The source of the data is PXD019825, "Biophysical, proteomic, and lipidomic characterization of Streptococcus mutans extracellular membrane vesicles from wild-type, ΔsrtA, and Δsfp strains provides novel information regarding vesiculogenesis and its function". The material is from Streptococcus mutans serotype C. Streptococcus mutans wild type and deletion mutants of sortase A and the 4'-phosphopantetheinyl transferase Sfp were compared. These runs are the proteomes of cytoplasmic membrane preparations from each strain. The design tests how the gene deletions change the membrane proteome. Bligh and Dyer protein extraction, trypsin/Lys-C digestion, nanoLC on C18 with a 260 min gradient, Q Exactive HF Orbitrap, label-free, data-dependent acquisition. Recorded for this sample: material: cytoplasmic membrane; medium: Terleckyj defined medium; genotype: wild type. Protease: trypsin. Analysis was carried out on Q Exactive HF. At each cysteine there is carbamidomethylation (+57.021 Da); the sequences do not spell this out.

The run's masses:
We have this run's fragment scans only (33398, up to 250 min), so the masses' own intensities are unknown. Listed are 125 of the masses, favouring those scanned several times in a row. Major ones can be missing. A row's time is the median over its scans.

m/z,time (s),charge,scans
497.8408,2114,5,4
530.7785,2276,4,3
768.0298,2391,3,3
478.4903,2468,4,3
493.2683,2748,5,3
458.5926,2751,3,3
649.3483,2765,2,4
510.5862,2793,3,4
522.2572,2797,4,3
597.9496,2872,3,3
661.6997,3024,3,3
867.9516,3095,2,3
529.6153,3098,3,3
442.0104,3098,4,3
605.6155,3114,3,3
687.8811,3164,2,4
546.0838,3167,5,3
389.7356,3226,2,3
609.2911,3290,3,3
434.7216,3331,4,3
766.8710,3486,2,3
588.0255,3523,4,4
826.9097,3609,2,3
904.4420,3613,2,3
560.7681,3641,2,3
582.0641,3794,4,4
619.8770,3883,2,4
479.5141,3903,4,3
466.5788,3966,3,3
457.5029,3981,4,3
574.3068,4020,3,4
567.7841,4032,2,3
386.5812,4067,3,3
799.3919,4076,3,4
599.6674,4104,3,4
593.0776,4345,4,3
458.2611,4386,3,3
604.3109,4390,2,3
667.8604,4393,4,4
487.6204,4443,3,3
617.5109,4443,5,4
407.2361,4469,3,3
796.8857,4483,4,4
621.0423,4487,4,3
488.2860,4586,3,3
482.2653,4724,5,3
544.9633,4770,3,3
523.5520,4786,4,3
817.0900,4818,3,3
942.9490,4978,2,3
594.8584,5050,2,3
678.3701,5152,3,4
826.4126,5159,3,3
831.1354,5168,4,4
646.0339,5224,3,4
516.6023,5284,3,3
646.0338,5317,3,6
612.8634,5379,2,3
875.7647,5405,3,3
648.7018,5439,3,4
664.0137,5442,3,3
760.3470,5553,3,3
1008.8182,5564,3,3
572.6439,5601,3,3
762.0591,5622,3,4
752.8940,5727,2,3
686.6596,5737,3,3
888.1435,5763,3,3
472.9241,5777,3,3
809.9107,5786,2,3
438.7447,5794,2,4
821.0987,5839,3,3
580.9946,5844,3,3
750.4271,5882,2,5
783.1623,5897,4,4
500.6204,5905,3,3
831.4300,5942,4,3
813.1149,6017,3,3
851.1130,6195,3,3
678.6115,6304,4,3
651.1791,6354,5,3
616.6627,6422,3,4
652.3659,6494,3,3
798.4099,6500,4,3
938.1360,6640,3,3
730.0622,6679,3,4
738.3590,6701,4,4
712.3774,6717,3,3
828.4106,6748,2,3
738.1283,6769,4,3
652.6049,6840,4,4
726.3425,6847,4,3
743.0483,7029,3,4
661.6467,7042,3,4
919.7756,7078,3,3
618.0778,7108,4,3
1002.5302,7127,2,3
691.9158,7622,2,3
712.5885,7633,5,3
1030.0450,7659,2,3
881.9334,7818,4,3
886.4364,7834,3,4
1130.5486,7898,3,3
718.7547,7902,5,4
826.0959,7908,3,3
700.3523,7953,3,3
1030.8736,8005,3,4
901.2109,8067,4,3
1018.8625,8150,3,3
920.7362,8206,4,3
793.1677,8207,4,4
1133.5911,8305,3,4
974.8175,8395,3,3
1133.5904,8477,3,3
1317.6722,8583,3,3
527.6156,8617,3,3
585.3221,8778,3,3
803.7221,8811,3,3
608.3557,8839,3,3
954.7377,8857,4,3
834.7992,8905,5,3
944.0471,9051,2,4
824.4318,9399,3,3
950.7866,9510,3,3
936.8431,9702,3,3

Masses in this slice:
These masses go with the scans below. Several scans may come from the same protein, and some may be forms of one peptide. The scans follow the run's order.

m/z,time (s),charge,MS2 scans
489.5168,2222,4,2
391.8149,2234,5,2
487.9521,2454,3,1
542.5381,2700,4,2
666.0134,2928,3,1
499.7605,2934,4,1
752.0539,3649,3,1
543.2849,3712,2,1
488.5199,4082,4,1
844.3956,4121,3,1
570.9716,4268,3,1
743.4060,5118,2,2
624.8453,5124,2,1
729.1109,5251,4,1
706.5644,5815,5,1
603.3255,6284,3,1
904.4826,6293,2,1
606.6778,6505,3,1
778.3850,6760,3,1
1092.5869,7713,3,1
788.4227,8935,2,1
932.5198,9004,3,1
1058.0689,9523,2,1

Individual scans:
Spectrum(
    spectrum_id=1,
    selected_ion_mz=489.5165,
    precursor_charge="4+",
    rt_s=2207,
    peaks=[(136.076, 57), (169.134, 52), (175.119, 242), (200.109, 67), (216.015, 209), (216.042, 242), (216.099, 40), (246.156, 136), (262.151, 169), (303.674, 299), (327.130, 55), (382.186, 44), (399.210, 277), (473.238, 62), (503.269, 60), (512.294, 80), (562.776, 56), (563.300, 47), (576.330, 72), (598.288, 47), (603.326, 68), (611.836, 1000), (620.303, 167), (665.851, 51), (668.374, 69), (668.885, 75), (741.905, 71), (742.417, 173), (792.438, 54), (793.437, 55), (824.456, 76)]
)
Assigned peaks:
175.12 → y1
200.11 → y3^2+
262.15 → y2
382.19 → y3-NH3
399.21 → y3
473.24 → b4
512.29 → y4
603.33 → y10-NH3^2+
611.84 → y10^2+
620.30 → b5
668.37 → y11^2+
741.91 → y12^2+
792.44 → y13^2+
Leading candidate: KNETFIPNRETLLHSR 99%
Source protein: Trk system potassium uptake protein TrkA (IGS65_000920, A0AAX1K2S7)

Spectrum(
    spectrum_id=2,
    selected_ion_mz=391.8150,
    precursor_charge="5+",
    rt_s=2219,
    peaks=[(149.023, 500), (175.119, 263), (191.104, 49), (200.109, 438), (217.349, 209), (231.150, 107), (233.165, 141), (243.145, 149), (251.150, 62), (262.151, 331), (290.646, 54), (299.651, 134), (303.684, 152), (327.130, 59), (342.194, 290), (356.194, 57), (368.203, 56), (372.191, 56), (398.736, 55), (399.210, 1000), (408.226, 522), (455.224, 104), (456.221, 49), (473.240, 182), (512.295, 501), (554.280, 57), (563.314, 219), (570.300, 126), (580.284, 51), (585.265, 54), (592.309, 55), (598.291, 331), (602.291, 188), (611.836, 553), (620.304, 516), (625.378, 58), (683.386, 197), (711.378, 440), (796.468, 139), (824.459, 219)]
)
Same neutral mass as scan 1, at another charge and at about the same time. Shared peaks include that scan's b4, b5, y1, y2, y3, y3^2+, y4 and y10^2+.
Assigned peaks:
175.12 → y1
191.10 → y3-H2O^2+
200.11 → y3^2+
243.15 → b2
251.15 → internal LH
262.15 → y2
368.20 → internal PNR
372.19 → b3
399.21 → y3
408.23 → y10^3+
455.22 → b4-H2O
473.24 → b4
512.30 → y4
563.31 → y9^2+
592.31 → a5
598.29 → internal PNRET
602.29 → b5-H2O
611.84 → y10^2+
620.30 → b5
625.38 → y5
711.38 → internal PNRETL
Leading candidate: KNETFIPNRETLLHSR 99%
Source protein: Trk system potassium uptake protein TrkA (IGS65_000920, A0AAX1K2S7)

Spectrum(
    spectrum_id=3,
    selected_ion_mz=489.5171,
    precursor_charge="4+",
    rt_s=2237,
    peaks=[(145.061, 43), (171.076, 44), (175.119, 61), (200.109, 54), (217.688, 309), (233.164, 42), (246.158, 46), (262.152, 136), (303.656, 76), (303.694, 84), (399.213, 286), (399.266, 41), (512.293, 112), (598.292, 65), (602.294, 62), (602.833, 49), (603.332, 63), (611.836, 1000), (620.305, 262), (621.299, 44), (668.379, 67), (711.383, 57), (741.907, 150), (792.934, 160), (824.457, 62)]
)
Same neutral mass as scan 2, in a different charge state and at about the same time. The peaks in common include that scan's b5, y1, y2, y3, y3^2+, y4 and y10^2+.
Assigned peaks:
175.12 → y1
200.11 → y3^2+
262.15 → y2
399.21 → y3
512.29 → y4
598.29 → internal PNRET
602.29 → b5-H2O
602.83 → y10-H2O^2+
603.33 → y10-H2O^2+ 13C
611.84 → y10^2+
620.31 → b5
668.38 → y11^2+
711.38 → internal PNRETL
741.91 → y12^2+
Leading candidate: KNETFIPNRETLLHSR 90%
Source protein: Trk system potassium uptake protein TrkA (IGS65_000920, A0AAX1K2S7)

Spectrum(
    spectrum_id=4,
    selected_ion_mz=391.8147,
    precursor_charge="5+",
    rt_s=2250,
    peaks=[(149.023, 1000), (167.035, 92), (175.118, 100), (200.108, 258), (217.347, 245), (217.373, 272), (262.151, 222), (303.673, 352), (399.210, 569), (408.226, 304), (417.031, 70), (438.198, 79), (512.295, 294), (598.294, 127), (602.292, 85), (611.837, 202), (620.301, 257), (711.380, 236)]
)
Same neutral mass as scan 1, at another charge. Recurring here: scan 1's b5, y1, y2, y3, y3^2+, y4 and y10^2+.
Assigned peaks:
175.12 → y1
200.11 → y3^2+
262.15 → y2
399.21 → y3
408.23 → y10^3+
512.30 → y4
598.29 → internal PNRET
602.29 → b5-H2O
611.84 → y10^2+
620.30 → b5
711.38 → internal PNRETL
Leading candidate: KNETFIPNRETLLHSR 90%
Source protein: Trk system potassium uptake protein TrkA (IGS65_000920, A0AAX1K2S7)

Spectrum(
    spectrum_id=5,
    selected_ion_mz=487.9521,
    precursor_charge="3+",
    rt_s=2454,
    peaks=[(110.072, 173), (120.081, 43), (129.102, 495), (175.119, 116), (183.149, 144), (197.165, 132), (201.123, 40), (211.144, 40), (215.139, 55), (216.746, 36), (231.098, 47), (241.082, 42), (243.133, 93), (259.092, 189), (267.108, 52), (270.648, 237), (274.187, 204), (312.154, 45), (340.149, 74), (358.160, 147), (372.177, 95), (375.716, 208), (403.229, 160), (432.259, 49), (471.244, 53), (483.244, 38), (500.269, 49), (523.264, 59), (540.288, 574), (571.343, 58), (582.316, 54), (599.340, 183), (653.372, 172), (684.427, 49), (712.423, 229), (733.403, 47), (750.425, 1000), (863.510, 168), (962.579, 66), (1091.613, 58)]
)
Assigned peaks:
110.07 → Imm-H
175.12 → y1
183.15 → internal LP-CO
211.14 → internal LP
215.14 → internal IE-CO
231.10 → internal EE-CO
241.08 → internal EE-H2O
243.13 → internal IE
259.09 → internal EE
267.11 → internal HE
270.65 → y4^2+
274.19 → y2
340.15 → internal EEV-H2O
358.16 → internal EEV
372.18 → internal IEE
375.72 → y6^2+
403.23 → y3
432.26 → y7^2+
471.24 → internal IEEV
483.24 → b4-NH3
500.27 → b4
523.26 → y4-NH3
540.29 → y4
571.34 → a5
582.32 → b5-NH3
599.34 → b5
653.37 → y5
684.43 → a6
712.42 → b6
733.40 → y6-NH3
750.43 → y6
863.51 → y7
962.58 → y8
1091.61 → y9
Leading candidate: KIEEVLPIHEVR 99%
Source protein: Trk system potassium uptake protein TrkA (IGS65_000920, A0AAX1K2S7)

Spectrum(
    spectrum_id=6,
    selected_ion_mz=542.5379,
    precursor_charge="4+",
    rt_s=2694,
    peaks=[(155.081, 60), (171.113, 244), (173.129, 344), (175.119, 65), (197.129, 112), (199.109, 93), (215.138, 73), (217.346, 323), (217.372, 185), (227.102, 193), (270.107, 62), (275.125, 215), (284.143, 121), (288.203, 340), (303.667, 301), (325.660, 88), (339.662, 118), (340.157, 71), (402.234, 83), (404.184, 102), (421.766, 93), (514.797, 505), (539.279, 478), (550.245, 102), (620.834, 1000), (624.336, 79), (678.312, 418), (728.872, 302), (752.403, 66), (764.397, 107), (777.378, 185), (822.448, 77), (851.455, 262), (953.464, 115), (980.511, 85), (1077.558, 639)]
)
Assigned peaks:
275.13 → b2
303.67 → y5-H2O^2+
339.66 → b6^2+
404.18 → b3-H2O
539.28 → y9^2+
550.25 → b5
624.34 → y5
678.31 → b6
752.40 → y6
777.38 → b7
851.46 → y7
980.51 → y8
1077.56 → y9
Leading candidate: HHFAGQVITVPEVQYEGKK 99%
Source protein: Riboflavin biosynthesis protein (IGS65_002560, A0AAX1K3T6)

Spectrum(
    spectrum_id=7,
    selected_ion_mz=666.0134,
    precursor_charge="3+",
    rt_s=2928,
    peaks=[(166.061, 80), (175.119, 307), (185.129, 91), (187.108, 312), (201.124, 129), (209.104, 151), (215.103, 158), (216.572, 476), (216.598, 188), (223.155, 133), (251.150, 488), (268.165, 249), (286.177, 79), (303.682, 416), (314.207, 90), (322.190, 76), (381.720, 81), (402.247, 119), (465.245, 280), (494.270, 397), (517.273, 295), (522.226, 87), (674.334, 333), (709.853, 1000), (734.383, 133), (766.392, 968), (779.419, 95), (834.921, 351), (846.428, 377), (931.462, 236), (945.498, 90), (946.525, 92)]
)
Assigned peaks:
175.12 → y1
185.13 → internal LA
187.11 → a2
215.10 → b2
223.16 → internal IH-CO
251.15 → internal IH
322.19 → internal HLA
465.25 → b4
494.27 → y8^2+
674.33 → y12^2+
709.85 → y13^2+
766.39 → y14^2+
834.92 → y15^2+
Leading candidate: DVIHLAASSDTANQLRER 90%
Source protein: Trk system potassium uptake protein TrkA (IGS65_000920, A0AAX1K2S7)

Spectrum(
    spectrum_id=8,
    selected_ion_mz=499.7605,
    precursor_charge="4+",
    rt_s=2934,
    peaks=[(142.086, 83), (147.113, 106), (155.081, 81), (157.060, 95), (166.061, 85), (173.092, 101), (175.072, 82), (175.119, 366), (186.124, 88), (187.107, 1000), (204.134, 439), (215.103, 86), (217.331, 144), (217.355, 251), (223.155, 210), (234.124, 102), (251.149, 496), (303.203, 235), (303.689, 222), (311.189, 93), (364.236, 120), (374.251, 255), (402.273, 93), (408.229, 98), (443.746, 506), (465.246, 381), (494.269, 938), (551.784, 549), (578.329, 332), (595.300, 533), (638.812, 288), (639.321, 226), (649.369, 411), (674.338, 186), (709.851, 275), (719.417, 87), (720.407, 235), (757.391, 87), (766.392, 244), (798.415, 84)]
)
Same neutral mass as scan 7, at another charge and at about the same time. The peaks in common include scan 7's b2, b4, y1, y8^2+, y12^2+, y13^2+ and y14^2+.
Assigned peaks:
155.08 → internal TA-H2O
157.06 → internal SS-H2O
173.09 → internal TA
175.07 → internal SS
175.12 → y1
187.11 → a2
215.10 → b2
223.16 → internal IH-CO
251.15 → internal IH
364.24 → internal IHL
408.23 → y6^2+
443.75 → y7^2+
465.25 → b4
494.27 → y8^2+
551.78 → y9^2+
578.33 → b5
595.30 → y10^2+
638.81 → y11^2+
649.37 → b6
674.34 → y12^2+
709.85 → y13^2+
720.41 → b7
757.39 → y14-H2O^2+
766.39 → y14^2+
798.42 → y6-NH3
Leading candidate: DVIHLAASSDTANQLRER 99%
Source protein: Trk system potassium uptake protein TrkA (IGS65_000920, A0AAX1K2S7)

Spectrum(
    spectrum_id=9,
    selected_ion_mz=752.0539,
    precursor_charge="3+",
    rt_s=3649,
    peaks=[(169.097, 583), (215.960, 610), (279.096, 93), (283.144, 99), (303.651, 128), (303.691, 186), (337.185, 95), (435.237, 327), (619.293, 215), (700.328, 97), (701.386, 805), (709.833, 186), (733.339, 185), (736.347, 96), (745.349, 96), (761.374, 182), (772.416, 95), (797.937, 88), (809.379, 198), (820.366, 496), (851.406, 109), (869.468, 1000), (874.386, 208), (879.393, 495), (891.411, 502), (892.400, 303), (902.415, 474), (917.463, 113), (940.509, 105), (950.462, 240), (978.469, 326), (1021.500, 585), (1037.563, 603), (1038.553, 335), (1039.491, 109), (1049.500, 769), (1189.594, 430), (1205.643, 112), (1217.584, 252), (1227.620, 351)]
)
Assigned peaks: no assignments
Leading candidate: no confident match

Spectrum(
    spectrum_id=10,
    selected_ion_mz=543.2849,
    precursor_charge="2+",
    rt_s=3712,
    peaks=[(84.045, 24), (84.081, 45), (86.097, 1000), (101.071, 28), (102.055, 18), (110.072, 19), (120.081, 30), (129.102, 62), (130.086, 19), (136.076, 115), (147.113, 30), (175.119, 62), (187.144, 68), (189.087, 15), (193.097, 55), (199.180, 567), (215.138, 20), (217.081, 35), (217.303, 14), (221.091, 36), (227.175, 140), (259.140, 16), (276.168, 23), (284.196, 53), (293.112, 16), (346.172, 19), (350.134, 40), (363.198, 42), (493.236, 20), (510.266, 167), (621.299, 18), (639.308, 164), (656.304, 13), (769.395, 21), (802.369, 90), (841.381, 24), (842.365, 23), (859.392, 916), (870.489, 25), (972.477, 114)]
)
Assigned peaks:
84.05 → Imm-E-H2O
86.10 → Imm-L/I
102.06 → Imm-E
120.08 → Imm-F
136.08 → Imm-Y
175.12 → y1
189.09 → internal ST
193.10 → internal GY-CO
199.18 → a2
221.09 → internal GY
227.18 → b2
259.14 → y2-NH3
276.17 → y2
284.20 → b3
293.11 → internal YE
346.17 → y3-NH3
350.13 → internal GYE
363.20 → y3
493.24 → y4-NH3
510.27 → y4
621.30 → y5-H2O
639.31 → y5
802.37 → y6
841.38 → y7-H2O
842.37 → y7-NH3
859.39 → y7
972.48 → y8
Leading candidate: LLGYEFSTR 99%
Source protein: Riboflavin biosynthesis protein (IGS65_002560, A0AAX1K3T6)

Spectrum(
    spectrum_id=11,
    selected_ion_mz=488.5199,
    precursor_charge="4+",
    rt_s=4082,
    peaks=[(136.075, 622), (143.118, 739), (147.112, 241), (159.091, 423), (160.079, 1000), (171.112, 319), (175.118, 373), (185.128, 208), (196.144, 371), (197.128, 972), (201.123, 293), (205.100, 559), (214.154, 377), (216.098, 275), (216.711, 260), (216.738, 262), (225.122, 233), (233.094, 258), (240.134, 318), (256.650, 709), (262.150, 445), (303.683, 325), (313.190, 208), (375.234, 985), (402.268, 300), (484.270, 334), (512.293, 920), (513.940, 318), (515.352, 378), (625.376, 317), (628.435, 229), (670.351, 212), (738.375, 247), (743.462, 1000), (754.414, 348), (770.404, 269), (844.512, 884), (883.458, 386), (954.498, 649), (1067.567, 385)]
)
Assigned peaks:
143.12 → internal LG-CO
171.11 → internal LG
175.12 → y1
185.13 → internal LA
201.12 → internal LS
214.15 → a2
216.10 → internal SQ
225.12 → b2-NH3
256.65 → y4^2+
262.15 → y2
313.19 → y5^2+
375.23 → y3
512.29 → y4
513.94 → y13^3+
625.38 → y5
738.38 → b7-H2O
754.41 → y6
770.40 → y13^2+
883.46 → y7
954.50 → y8
Leading candidate: QLGLSQEKLAEELHISR 99%
Source protein: Helix-turn-helix transcriptional regulator (IGS65_004060, A0AAX1K4L2)

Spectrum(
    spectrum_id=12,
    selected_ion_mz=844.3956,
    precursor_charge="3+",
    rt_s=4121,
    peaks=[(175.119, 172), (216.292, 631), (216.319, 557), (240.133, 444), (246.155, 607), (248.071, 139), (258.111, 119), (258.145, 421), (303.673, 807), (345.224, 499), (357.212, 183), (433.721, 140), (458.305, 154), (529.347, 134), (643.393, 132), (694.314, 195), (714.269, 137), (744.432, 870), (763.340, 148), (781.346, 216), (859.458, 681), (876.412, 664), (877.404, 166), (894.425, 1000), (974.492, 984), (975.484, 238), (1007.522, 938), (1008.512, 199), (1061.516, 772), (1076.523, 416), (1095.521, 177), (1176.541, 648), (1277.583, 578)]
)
Assigned peaks:
175.12 → y1
246.16 → y2
248.07 → internal SC
345.22 → y3
458.31 → y4
529.35 → y5
643.39 → y6
694.31 → b7
744.43 → y7
763.34 → b8-H2O
781.35 → b8
859.46 → y8
876.41 → b9-H2O
894.43 → b9
974.49 → y9
1007.52 → b10
1061.52 → y10
1076.52 → b11-H2O
1176.54 → y11
1277.58 → y12
Leading candidate: AGIEHADSLISCTDSDDTNALVAR 99%
Source protein: Trk system potassium uptake protein TrkA (IGS65_000920, A0AAX1K2S7)

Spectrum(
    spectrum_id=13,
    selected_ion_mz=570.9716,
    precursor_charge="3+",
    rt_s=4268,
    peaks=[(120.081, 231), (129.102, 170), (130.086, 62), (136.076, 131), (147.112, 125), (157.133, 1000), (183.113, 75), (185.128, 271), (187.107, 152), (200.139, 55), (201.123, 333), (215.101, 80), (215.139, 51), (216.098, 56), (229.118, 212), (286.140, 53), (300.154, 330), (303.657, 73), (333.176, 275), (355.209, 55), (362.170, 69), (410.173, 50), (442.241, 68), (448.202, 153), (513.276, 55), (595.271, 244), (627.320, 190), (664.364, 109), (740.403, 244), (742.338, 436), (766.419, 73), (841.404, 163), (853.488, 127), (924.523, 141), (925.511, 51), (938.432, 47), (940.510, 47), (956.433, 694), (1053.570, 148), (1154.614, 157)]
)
Assigned peaks:
129.10 → y1-H2O
130.09 → y1-NH3
147.11 → y1
200.14 → y2-H2O
201.12 → a2
216.10 → internal GAS
229.12 → b2
286.14 → b3
355.21 → y3
442.24 → y4
513.28 → y5
627.32 → y6
740.40 → y7
853.49 → y8
924.52 → y9
1053.57 → y10
1154.61 → y11
Leading candidate: VEGASLTEALLNASHAK 99%
Source protein: FAD-binding oxidoreductase (IGS65_001360, A0AAX1K337)
Another precursor seems to contribute: AIDVFFDGEK, 2+, precursor 570.78. Ions: b2 185.13, b3 300.15, y3 333.18, y4 448.20, y5 595.27, y6 742.34, y7 841.40, y8 956.43

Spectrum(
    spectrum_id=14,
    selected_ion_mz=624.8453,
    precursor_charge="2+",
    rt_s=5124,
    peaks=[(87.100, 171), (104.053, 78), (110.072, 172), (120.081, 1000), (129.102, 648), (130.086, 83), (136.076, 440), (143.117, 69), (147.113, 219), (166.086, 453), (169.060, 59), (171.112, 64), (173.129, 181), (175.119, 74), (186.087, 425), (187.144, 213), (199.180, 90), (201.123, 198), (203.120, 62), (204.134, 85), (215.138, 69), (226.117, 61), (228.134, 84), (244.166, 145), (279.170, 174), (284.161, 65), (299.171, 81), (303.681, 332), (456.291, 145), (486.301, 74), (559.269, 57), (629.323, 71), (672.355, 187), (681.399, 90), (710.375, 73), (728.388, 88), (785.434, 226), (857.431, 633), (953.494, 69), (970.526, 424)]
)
Assigned peaks:
120.08 → Imm-F
166.09 → y1
169.06 → b2-NH3
173.13 → internal LS-CO
186.09 → b2
201.12 → internal LS
228.13 → internal NL
279.17 → y2
299.17 → b3
629.32 → b6
710.38 → b7-H2O
728.39 → b7
857.43 → b8
953.49 → b9-NH3
970.53 → b9
Leading candidate: ANLSDKVEIIF 99%
Source protein: Sugar-phosphate phosphatase transcriptional regulator SppR (sppR, A0AAX1K154)

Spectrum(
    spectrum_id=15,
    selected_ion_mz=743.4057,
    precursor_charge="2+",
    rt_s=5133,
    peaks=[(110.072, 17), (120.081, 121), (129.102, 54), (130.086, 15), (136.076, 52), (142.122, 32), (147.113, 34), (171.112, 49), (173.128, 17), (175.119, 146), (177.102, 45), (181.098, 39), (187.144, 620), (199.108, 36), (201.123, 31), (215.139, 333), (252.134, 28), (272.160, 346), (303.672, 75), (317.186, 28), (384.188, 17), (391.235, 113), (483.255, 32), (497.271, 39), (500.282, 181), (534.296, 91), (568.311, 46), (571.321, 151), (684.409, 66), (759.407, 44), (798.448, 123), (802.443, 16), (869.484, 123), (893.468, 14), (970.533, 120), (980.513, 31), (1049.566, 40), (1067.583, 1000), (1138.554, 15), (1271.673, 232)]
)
Assigned peaks:
120.08 → Imm-F
171.11 → internal IG
175.12 → y1
181.10 → internal PT-H2O
187.14 → a2
199.11 → internal PT
215.14 → b2
272.16 → b3
384.19 → internal PTAN
483.26 → y4-NH3
497.27 → internal PTANL
500.28 → y4
534.30 → y10^2+
568.31 → internal PTANLA
571.32 → y5
684.41 → y6
798.45 → y7
869.48 → y8
970.53 → y9
1049.57 → y10-H2O
1067.58 → y10
1271.67 → y12
Leading candidate: TIGFPTANLAPLDR 99%
Source protein: Riboflavin biosynthesis protein (IGS65_002560, A0AAX1K3T6)

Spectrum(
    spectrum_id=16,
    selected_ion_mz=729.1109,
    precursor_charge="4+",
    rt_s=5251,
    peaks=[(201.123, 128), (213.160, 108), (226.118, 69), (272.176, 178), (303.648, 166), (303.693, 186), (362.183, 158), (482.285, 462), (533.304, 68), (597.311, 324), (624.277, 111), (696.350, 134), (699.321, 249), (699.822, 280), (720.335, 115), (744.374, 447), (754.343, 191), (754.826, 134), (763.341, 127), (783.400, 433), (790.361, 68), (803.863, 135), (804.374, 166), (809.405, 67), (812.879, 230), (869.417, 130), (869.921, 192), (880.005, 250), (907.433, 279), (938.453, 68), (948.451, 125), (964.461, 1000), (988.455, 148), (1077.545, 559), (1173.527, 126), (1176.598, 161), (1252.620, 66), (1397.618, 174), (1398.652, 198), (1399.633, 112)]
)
Assigned peaks:
201.12 → a2
213.16 → internal VL
482.29 → y4
597.31 → y5
744.37 → y6
754.34 → b13-H2O^2+
754.83 → b13-NH3^2+
763.34 → b13^2+
803.86 → b14-H2O^2+
804.37 → b14-NH3^2+
809.41 → b7
812.88 → b14^2+
869.42 → b15^2+
869.92 → b15^2+ 13C
907.43 → y7
938.45 → b8
964.46 → y8
1077.55 → y9
1176.60 → y10
Leading candidate: IDSHKDIEQQEDSVLVLGYFDGLHR 90%
Source protein: Riboflavin biosynthesis protein (IGS65_002560, A0AAX1K3T6)

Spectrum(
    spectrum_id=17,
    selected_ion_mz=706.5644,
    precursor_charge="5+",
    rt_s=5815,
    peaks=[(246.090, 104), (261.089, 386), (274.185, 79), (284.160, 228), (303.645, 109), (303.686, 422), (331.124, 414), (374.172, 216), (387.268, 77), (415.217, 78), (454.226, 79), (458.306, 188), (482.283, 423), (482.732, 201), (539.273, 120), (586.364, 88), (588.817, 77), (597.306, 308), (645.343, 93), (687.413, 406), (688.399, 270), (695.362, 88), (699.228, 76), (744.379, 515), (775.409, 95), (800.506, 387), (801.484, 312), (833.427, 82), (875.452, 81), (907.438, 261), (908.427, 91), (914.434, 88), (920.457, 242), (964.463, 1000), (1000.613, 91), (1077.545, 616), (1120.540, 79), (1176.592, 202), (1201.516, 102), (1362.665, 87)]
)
Assigned peaks:
261.09 → b2
374.17 → b3
415.22 → internal DSVL
454.23 → y7^2+
482.28 → y4
482.73 → y8^2+
539.27 → y9^2+
588.82 → y10^2+
597.31 → y5
645.34 → y11^2+
744.38 → y6
907.44 → y7
964.46 → y8
1077.55 → y9
1176.59 → b20^2+
Leading candidate: MEIIKIDSHKDIEQQEDSVLVLGYFDGLHR isolated at M+1 90%
Source protein: Riboflavin biosynthesis protein (IGS65_002560, A0AAX1K3T6)

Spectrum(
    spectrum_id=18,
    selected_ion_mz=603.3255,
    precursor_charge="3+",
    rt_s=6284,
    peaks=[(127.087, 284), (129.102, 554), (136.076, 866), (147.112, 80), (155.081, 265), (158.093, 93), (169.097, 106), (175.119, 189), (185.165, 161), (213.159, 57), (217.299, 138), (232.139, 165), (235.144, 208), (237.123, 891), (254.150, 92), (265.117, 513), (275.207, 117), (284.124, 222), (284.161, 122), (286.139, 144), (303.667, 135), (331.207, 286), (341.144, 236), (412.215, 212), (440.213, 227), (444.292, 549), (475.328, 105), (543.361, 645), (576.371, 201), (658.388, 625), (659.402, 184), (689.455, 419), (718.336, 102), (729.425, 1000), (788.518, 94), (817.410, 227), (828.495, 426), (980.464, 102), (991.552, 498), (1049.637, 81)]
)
Assigned peaks:
136.08 → Imm-Y
158.09 → y1-NH3
169.10 → internal PA
175.12 → y1
185.17 → internal VI-CO
213.16 → internal VI
232.14 → y2
237.12 → a2
265.12 → b2
284.12 → internal PAD
286.14 → internal VAD
331.21 → y3
341.14 → internal PADG
440.21 → internal PADGV
444.29 → y4
543.36 → y5
658.39 → y6
718.34 → b7
729.43 → y7
817.41 → b8
828.50 → y8
980.46 → b9
991.55 → y9
Leading candidate: TYLPADGVYVADVIVGR 99%
Source protein: Riboflavin biosynthesis protein (IGS65_002560, A0AAX1K3T6)
Another precursor seems to contribute: GPVMNYQDKDLVNFVLTSLKK, 4+, precursor 603.08. Ions: y1 147.11, b2 155.08, b3 254.15, y2 275.21, y5 576.37, y6 689.46, y7 788.52, y9 1049.64

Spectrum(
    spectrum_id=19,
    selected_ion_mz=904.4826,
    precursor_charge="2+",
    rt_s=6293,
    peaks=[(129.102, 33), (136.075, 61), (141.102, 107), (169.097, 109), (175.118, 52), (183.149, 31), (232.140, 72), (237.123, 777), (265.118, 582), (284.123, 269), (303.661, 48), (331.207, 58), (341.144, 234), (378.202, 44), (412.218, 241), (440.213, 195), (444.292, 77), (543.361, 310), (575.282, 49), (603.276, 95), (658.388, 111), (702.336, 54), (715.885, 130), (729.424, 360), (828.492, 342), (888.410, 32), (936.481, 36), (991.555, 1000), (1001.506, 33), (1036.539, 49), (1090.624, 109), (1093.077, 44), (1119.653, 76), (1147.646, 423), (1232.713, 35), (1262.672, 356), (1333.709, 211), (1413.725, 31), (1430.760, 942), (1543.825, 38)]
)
Same neutral mass as scan 18, at another charge and at about the same time. Recurring here: that scan's y2, y3, y4, y5, y6, y7, y8 and y9.
Assigned peaks:
136.08 → Imm-Y
141.10 → internal PA-CO
169.10 → internal PA
175.12 → y1
232.14 → y2
237.12 → a2
265.12 → b2
284.12 → internal PAD
331.21 → y3
341.14 → internal PADG
378.20 → b3
440.21 → internal PADGV
444.29 → y4
543.36 → y5
603.28 → internal PADGVY
658.39 → y6
715.89 → y14^2+
729.42 → y7
828.49 → y8
991.56 → y9
1090.62 → y10
1147.65 → y11
1262.67 → y12
1333.71 → y13
1413.73 → y14-NH3
1430.76 → y14
Leading candidate: TYLPADGVYVADVIVGR 99%
Source protein: Riboflavin biosynthesis protein (IGS65_002560, A0AAX1K3T6)

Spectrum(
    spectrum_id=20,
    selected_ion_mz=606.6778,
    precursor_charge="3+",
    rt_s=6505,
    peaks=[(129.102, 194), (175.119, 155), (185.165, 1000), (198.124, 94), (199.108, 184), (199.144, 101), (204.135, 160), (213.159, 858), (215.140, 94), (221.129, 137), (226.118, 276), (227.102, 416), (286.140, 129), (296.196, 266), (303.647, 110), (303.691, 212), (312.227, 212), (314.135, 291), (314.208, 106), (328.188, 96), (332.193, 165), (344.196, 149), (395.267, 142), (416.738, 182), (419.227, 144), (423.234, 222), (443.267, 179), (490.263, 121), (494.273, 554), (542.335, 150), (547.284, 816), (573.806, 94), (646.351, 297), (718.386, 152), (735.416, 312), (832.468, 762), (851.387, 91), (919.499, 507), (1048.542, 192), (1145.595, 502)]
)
Assigned peaks:
175.12 → y1
185.17 → a2
198.12 → internal PQ-CO
199.11 → internal PE-CO
199.14 → internal VV
213.16 → b2
215.14 → internal LT
226.12 → internal PQ
227.10 → internal PE
296.20 → internal VLT-H2O
312.23 → b3
314.14 → internal PES
314.21 → internal VLT
416.74 → y7^2+
423.23 → y3
494.27 → y4
718.39 → y6-NH3
735.42 → y6
832.47 → y7
919.50 → y8
1048.54 → y9
1145.60 → y10
Leading candidate: IVVLTFPESPQLAFTR 99%
Source protein: Riboflavin biosynthesis protein (IGS65_002560, A0AAX1K3T6)
Another precursor seems to contribute: VLDGLNLDIEKGEVVALVGASGAGK, 4+, precursor 606.84. Ions: y2 204.14, b3 328.19, y4 332.19, y5 419.23, y6 490.26, y7 547.28, y8 646.35

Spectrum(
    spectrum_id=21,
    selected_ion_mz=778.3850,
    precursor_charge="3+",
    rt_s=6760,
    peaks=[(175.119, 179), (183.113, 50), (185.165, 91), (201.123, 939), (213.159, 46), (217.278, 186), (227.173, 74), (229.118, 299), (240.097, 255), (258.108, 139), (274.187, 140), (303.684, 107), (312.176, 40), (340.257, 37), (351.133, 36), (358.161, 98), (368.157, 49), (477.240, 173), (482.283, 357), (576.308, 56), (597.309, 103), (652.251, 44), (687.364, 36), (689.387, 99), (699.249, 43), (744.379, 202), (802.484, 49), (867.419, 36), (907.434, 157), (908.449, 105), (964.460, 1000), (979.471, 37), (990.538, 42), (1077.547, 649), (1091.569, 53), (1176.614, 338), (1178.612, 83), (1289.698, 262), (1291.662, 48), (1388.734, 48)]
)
Compared with scan 16, the neutral mass is about 580.28 Da lighter. Recurring here: scan 16's y4, y5, y6, y7, y8, y9 and y10. Shifted by that mass: that scan's b7 to 229.12 (b2 here), b8 to 358.16 (b3 here).
Assigned peaks:
175.12 → y1
185.17 → internal VL-CO
201.12 → a2
213.16 → internal VL
229.12 → b2
240.10 → internal EQ-H2O
258.11 → internal EQ
312.18 → y2
358.16 → b3
482.28 → y4
597.31 → y5
744.38 → y6
907.43 → y7
964.46 → y8
1077.55 → y9
1176.61 → y10
1289.70 → y11
Leading candidate: DIEQQEDSVLVLGYFDGLHR 99%
Source protein: Riboflavin biosynthesis protein (IGS65_002560, A0AAX1K3T6)

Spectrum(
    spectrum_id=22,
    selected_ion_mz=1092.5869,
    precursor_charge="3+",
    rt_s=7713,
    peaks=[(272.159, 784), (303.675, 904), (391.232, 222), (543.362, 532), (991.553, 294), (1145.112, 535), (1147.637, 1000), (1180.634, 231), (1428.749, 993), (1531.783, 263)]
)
Assigned peaks:
272.16 → b3
543.36 → y5
991.55 → y9
1145.11 → y21^2+
1147.64 → y11
1180.63 → y22^2+
1428.75 → y27^2+
Leading candidate: TIGFPTANLAPLDRTYLPADGVYVADVIVGR isolated at M+1 60%
Source protein: Riboflavin biosynthesis protein (IGS65_002560, A0AAX1K3T6), if the peptide is right

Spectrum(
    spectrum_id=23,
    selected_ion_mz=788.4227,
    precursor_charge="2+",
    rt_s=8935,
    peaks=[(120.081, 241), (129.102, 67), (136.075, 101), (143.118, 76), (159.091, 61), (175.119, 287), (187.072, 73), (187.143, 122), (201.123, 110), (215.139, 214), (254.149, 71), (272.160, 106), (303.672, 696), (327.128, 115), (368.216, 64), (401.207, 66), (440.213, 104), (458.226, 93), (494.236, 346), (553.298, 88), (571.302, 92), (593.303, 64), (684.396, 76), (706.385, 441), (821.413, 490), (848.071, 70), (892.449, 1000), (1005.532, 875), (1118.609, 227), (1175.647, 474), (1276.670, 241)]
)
Assigned peaks:
120.08 → Imm-F
175.12 → y1
187.07 → b2
187.14 → internal LT-CO
215.14 → internal LT
272.16 → a3
401.21 → b4
440.21 → b5-H2O
458.23 → b5
494.24 → y4
553.30 → b6-H2O
571.30 → b6
593.30 → y5
684.40 → b7
706.39 → y6
821.41 → y7
892.45 → y8
1005.53 → y9
1118.61 → y10
1175.65 → y11
1276.67 → y12
Leading candidate: ADLTGLLADLVGFDR 99%
Source protein: FAD-binding oxidoreductase (IGS65_001360, A0AAX1K337)

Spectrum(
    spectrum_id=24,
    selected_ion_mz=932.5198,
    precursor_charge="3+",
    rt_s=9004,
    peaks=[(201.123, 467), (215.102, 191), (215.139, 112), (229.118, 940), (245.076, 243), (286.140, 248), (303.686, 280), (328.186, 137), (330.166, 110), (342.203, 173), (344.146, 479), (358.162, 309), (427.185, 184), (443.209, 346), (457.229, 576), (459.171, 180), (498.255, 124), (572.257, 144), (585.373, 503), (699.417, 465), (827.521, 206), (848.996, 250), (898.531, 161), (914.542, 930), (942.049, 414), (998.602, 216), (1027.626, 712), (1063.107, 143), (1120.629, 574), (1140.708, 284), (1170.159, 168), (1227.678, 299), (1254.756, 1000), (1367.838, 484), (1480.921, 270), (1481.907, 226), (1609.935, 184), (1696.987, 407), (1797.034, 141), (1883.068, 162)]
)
Assigned peaks:
201.12 → a2
215.10 → internal DV
229.12 → b2
245.08 → internal DE
328.19 → internal IDV
330.17 → internal ELS
342.20 → b3
344.15 → internal DID
358.16 → internal DEL
457.23 → b4
459.17 → internal DVDE
585.37 → y5
699.42 → y6
827.52 → y7
849.00 → y15^2+
898.53 → y16^2+
914.54 → y8
942.05 → y17^2+
998.60 → y18^2+
1027.63 → y9
1063.11 → y19^2+
1120.63 → y20^2+
1140.71 → y10
1170.16 → y21^2+
1227.68 → y22^2+
1254.76 → y11
1367.84 → y12
1480.92 → y13
1696.99 → y15
1883.07 → y17
Leading candidate: LDIDVDELSVSELINLISKNPSLLR 99%
Source protein: Global transcriptional regulator Spx (spx, Q8DU17)

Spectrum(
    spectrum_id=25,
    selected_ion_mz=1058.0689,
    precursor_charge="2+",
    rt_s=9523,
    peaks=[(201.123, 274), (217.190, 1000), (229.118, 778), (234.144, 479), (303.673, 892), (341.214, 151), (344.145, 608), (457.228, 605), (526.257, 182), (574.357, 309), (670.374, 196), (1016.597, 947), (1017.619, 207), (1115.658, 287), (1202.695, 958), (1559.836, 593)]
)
Assigned peaks:
201.12 → a2
229.12 → b2
234.14 → y2
344.15 → internal DID
457.23 → b4
574.36 → y5
1016.60 → y9
1115.66 → y10
1202.70 → y11
1559.84 → y14
Leading candidate: LDIDVDELSVSELINLISK 90%
Source protein: Global transcriptional regulator Spx (spx, Q8DU17)

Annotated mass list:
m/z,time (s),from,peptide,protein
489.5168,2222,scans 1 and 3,KNETFIPNRETLLHSR,Trk system potassium uptake protein TrkA (A0AAX1K2S7)
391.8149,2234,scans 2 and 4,KNETFIPNRETLLHSR,Trk system potassium uptake protein TrkA (A0AAX1K2S7)
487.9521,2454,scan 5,KIEEVLPIHEVR,Trk system potassium uptake protein TrkA (A0AAX1K2S7)
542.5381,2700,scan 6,HHFAGQVITVPEVQYEGKK,Riboflavin biosynthesis protein (A0AAX1K3T6)
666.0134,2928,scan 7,DVIHLAASSDTANQLRER,Trk system potassium uptake protein TrkA (A0AAX1K2S7)
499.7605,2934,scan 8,DVIHLAASSDTANQLRER,Trk system potassium uptake protein TrkA (A0AAX1K2S7)
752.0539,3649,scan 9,unlabelled,-
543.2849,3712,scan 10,LLGYEFSTR,Riboflavin biosynthesis protein (A0AAX1K3T6)
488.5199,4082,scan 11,QLGLSQEKLAEELHISR,Helix-turn-helix transcriptional regulator (A0AAX1K4L2)
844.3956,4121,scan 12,AGIEHADSLISCTDSDDTNALVAR,Trk system potassium uptake protein TrkA (A0AAX1K2S7)
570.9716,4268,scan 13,VEGASLTEALLNASHAK,FAD-binding oxidoreductase (A0AAX1K337)
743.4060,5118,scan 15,TIGFPTANLAPLDR,Riboflavin biosynthesis protein (A0AAX1K3T6)
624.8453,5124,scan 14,ANLSDKVEIIF,sppR
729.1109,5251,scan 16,IDSHKDIEQQEDSVLVLGYFDGLHR,Riboflavin biosynthesis protein (A0AAX1K3T6)
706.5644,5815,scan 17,MEIIKIDSHKDIEQQEDSVLVLGYFDGLHR isolated at M+1,Riboflavin biosynthesis protein (A0AAX1K3T6)
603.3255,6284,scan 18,TYLPADGVYVADVIVGR,Riboflavin biosynthesis protein (A0AAX1K3T6)
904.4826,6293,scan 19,TYLPADGVYVADVIVGR,Riboflavin biosynthesis protein (A0AAX1K3T6)
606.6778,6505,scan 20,IVVLTFPESPQLAFTR,Riboflavin biosynthesis protein (A0AAX1K3T6)
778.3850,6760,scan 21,DIEQQEDSVLVLGYFDGLHR,Riboflavin biosynthesis protein (A0AAX1K3T6)
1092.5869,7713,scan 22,TIGFPTANLAPLDRTYLPADGVYVADVIVGR isolated at M+1 (uncertain),"Riboflavin biosynthesis protein (A0AAX1K3T6), if the peptide is right"
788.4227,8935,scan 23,ADLTGLLADLVGFDR,FAD-binding oxidoreductase (A0AAX1K337)
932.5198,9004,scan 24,LDIDVDELSVSELINLISKNPSLLR,spx
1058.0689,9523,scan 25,LDIDVDELSVSELINLISK,spx

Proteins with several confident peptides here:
- Scans 1, 2, 3, 4, 5, 7, 8 and 12: 4 peptides of Trk system potassium uptake protein TrkA (IGS65_000920, A0AAX1K2S7). These scans cover residues 61-84, 163-174 and 181-214 of its 217 residues.
- Scans 6, 10, 15, 16, 17, 18, 19, 20 and 21: 8 peptides of Riboflavin biosynthesis protein (IGS65_002560, A0AAX1K3T6). These scans cover residues 1-30, 50-65, 142-160, 181-189 and 201-231 of its 306 residues. Scan 22 may belong here too.
- Scans 13 and 23: 2 peptides of FAD-binding oxidoreductase (IGS65_001360, A0AAX1K337). These scans cover residues 127-141 and 151-167 of its 367 residues.
- Scans 24 and 25: 2 peptides of Global transcriptional regulator Spx (spx, Q8DU17). These scans cover residues 67-91 of its 137 residues.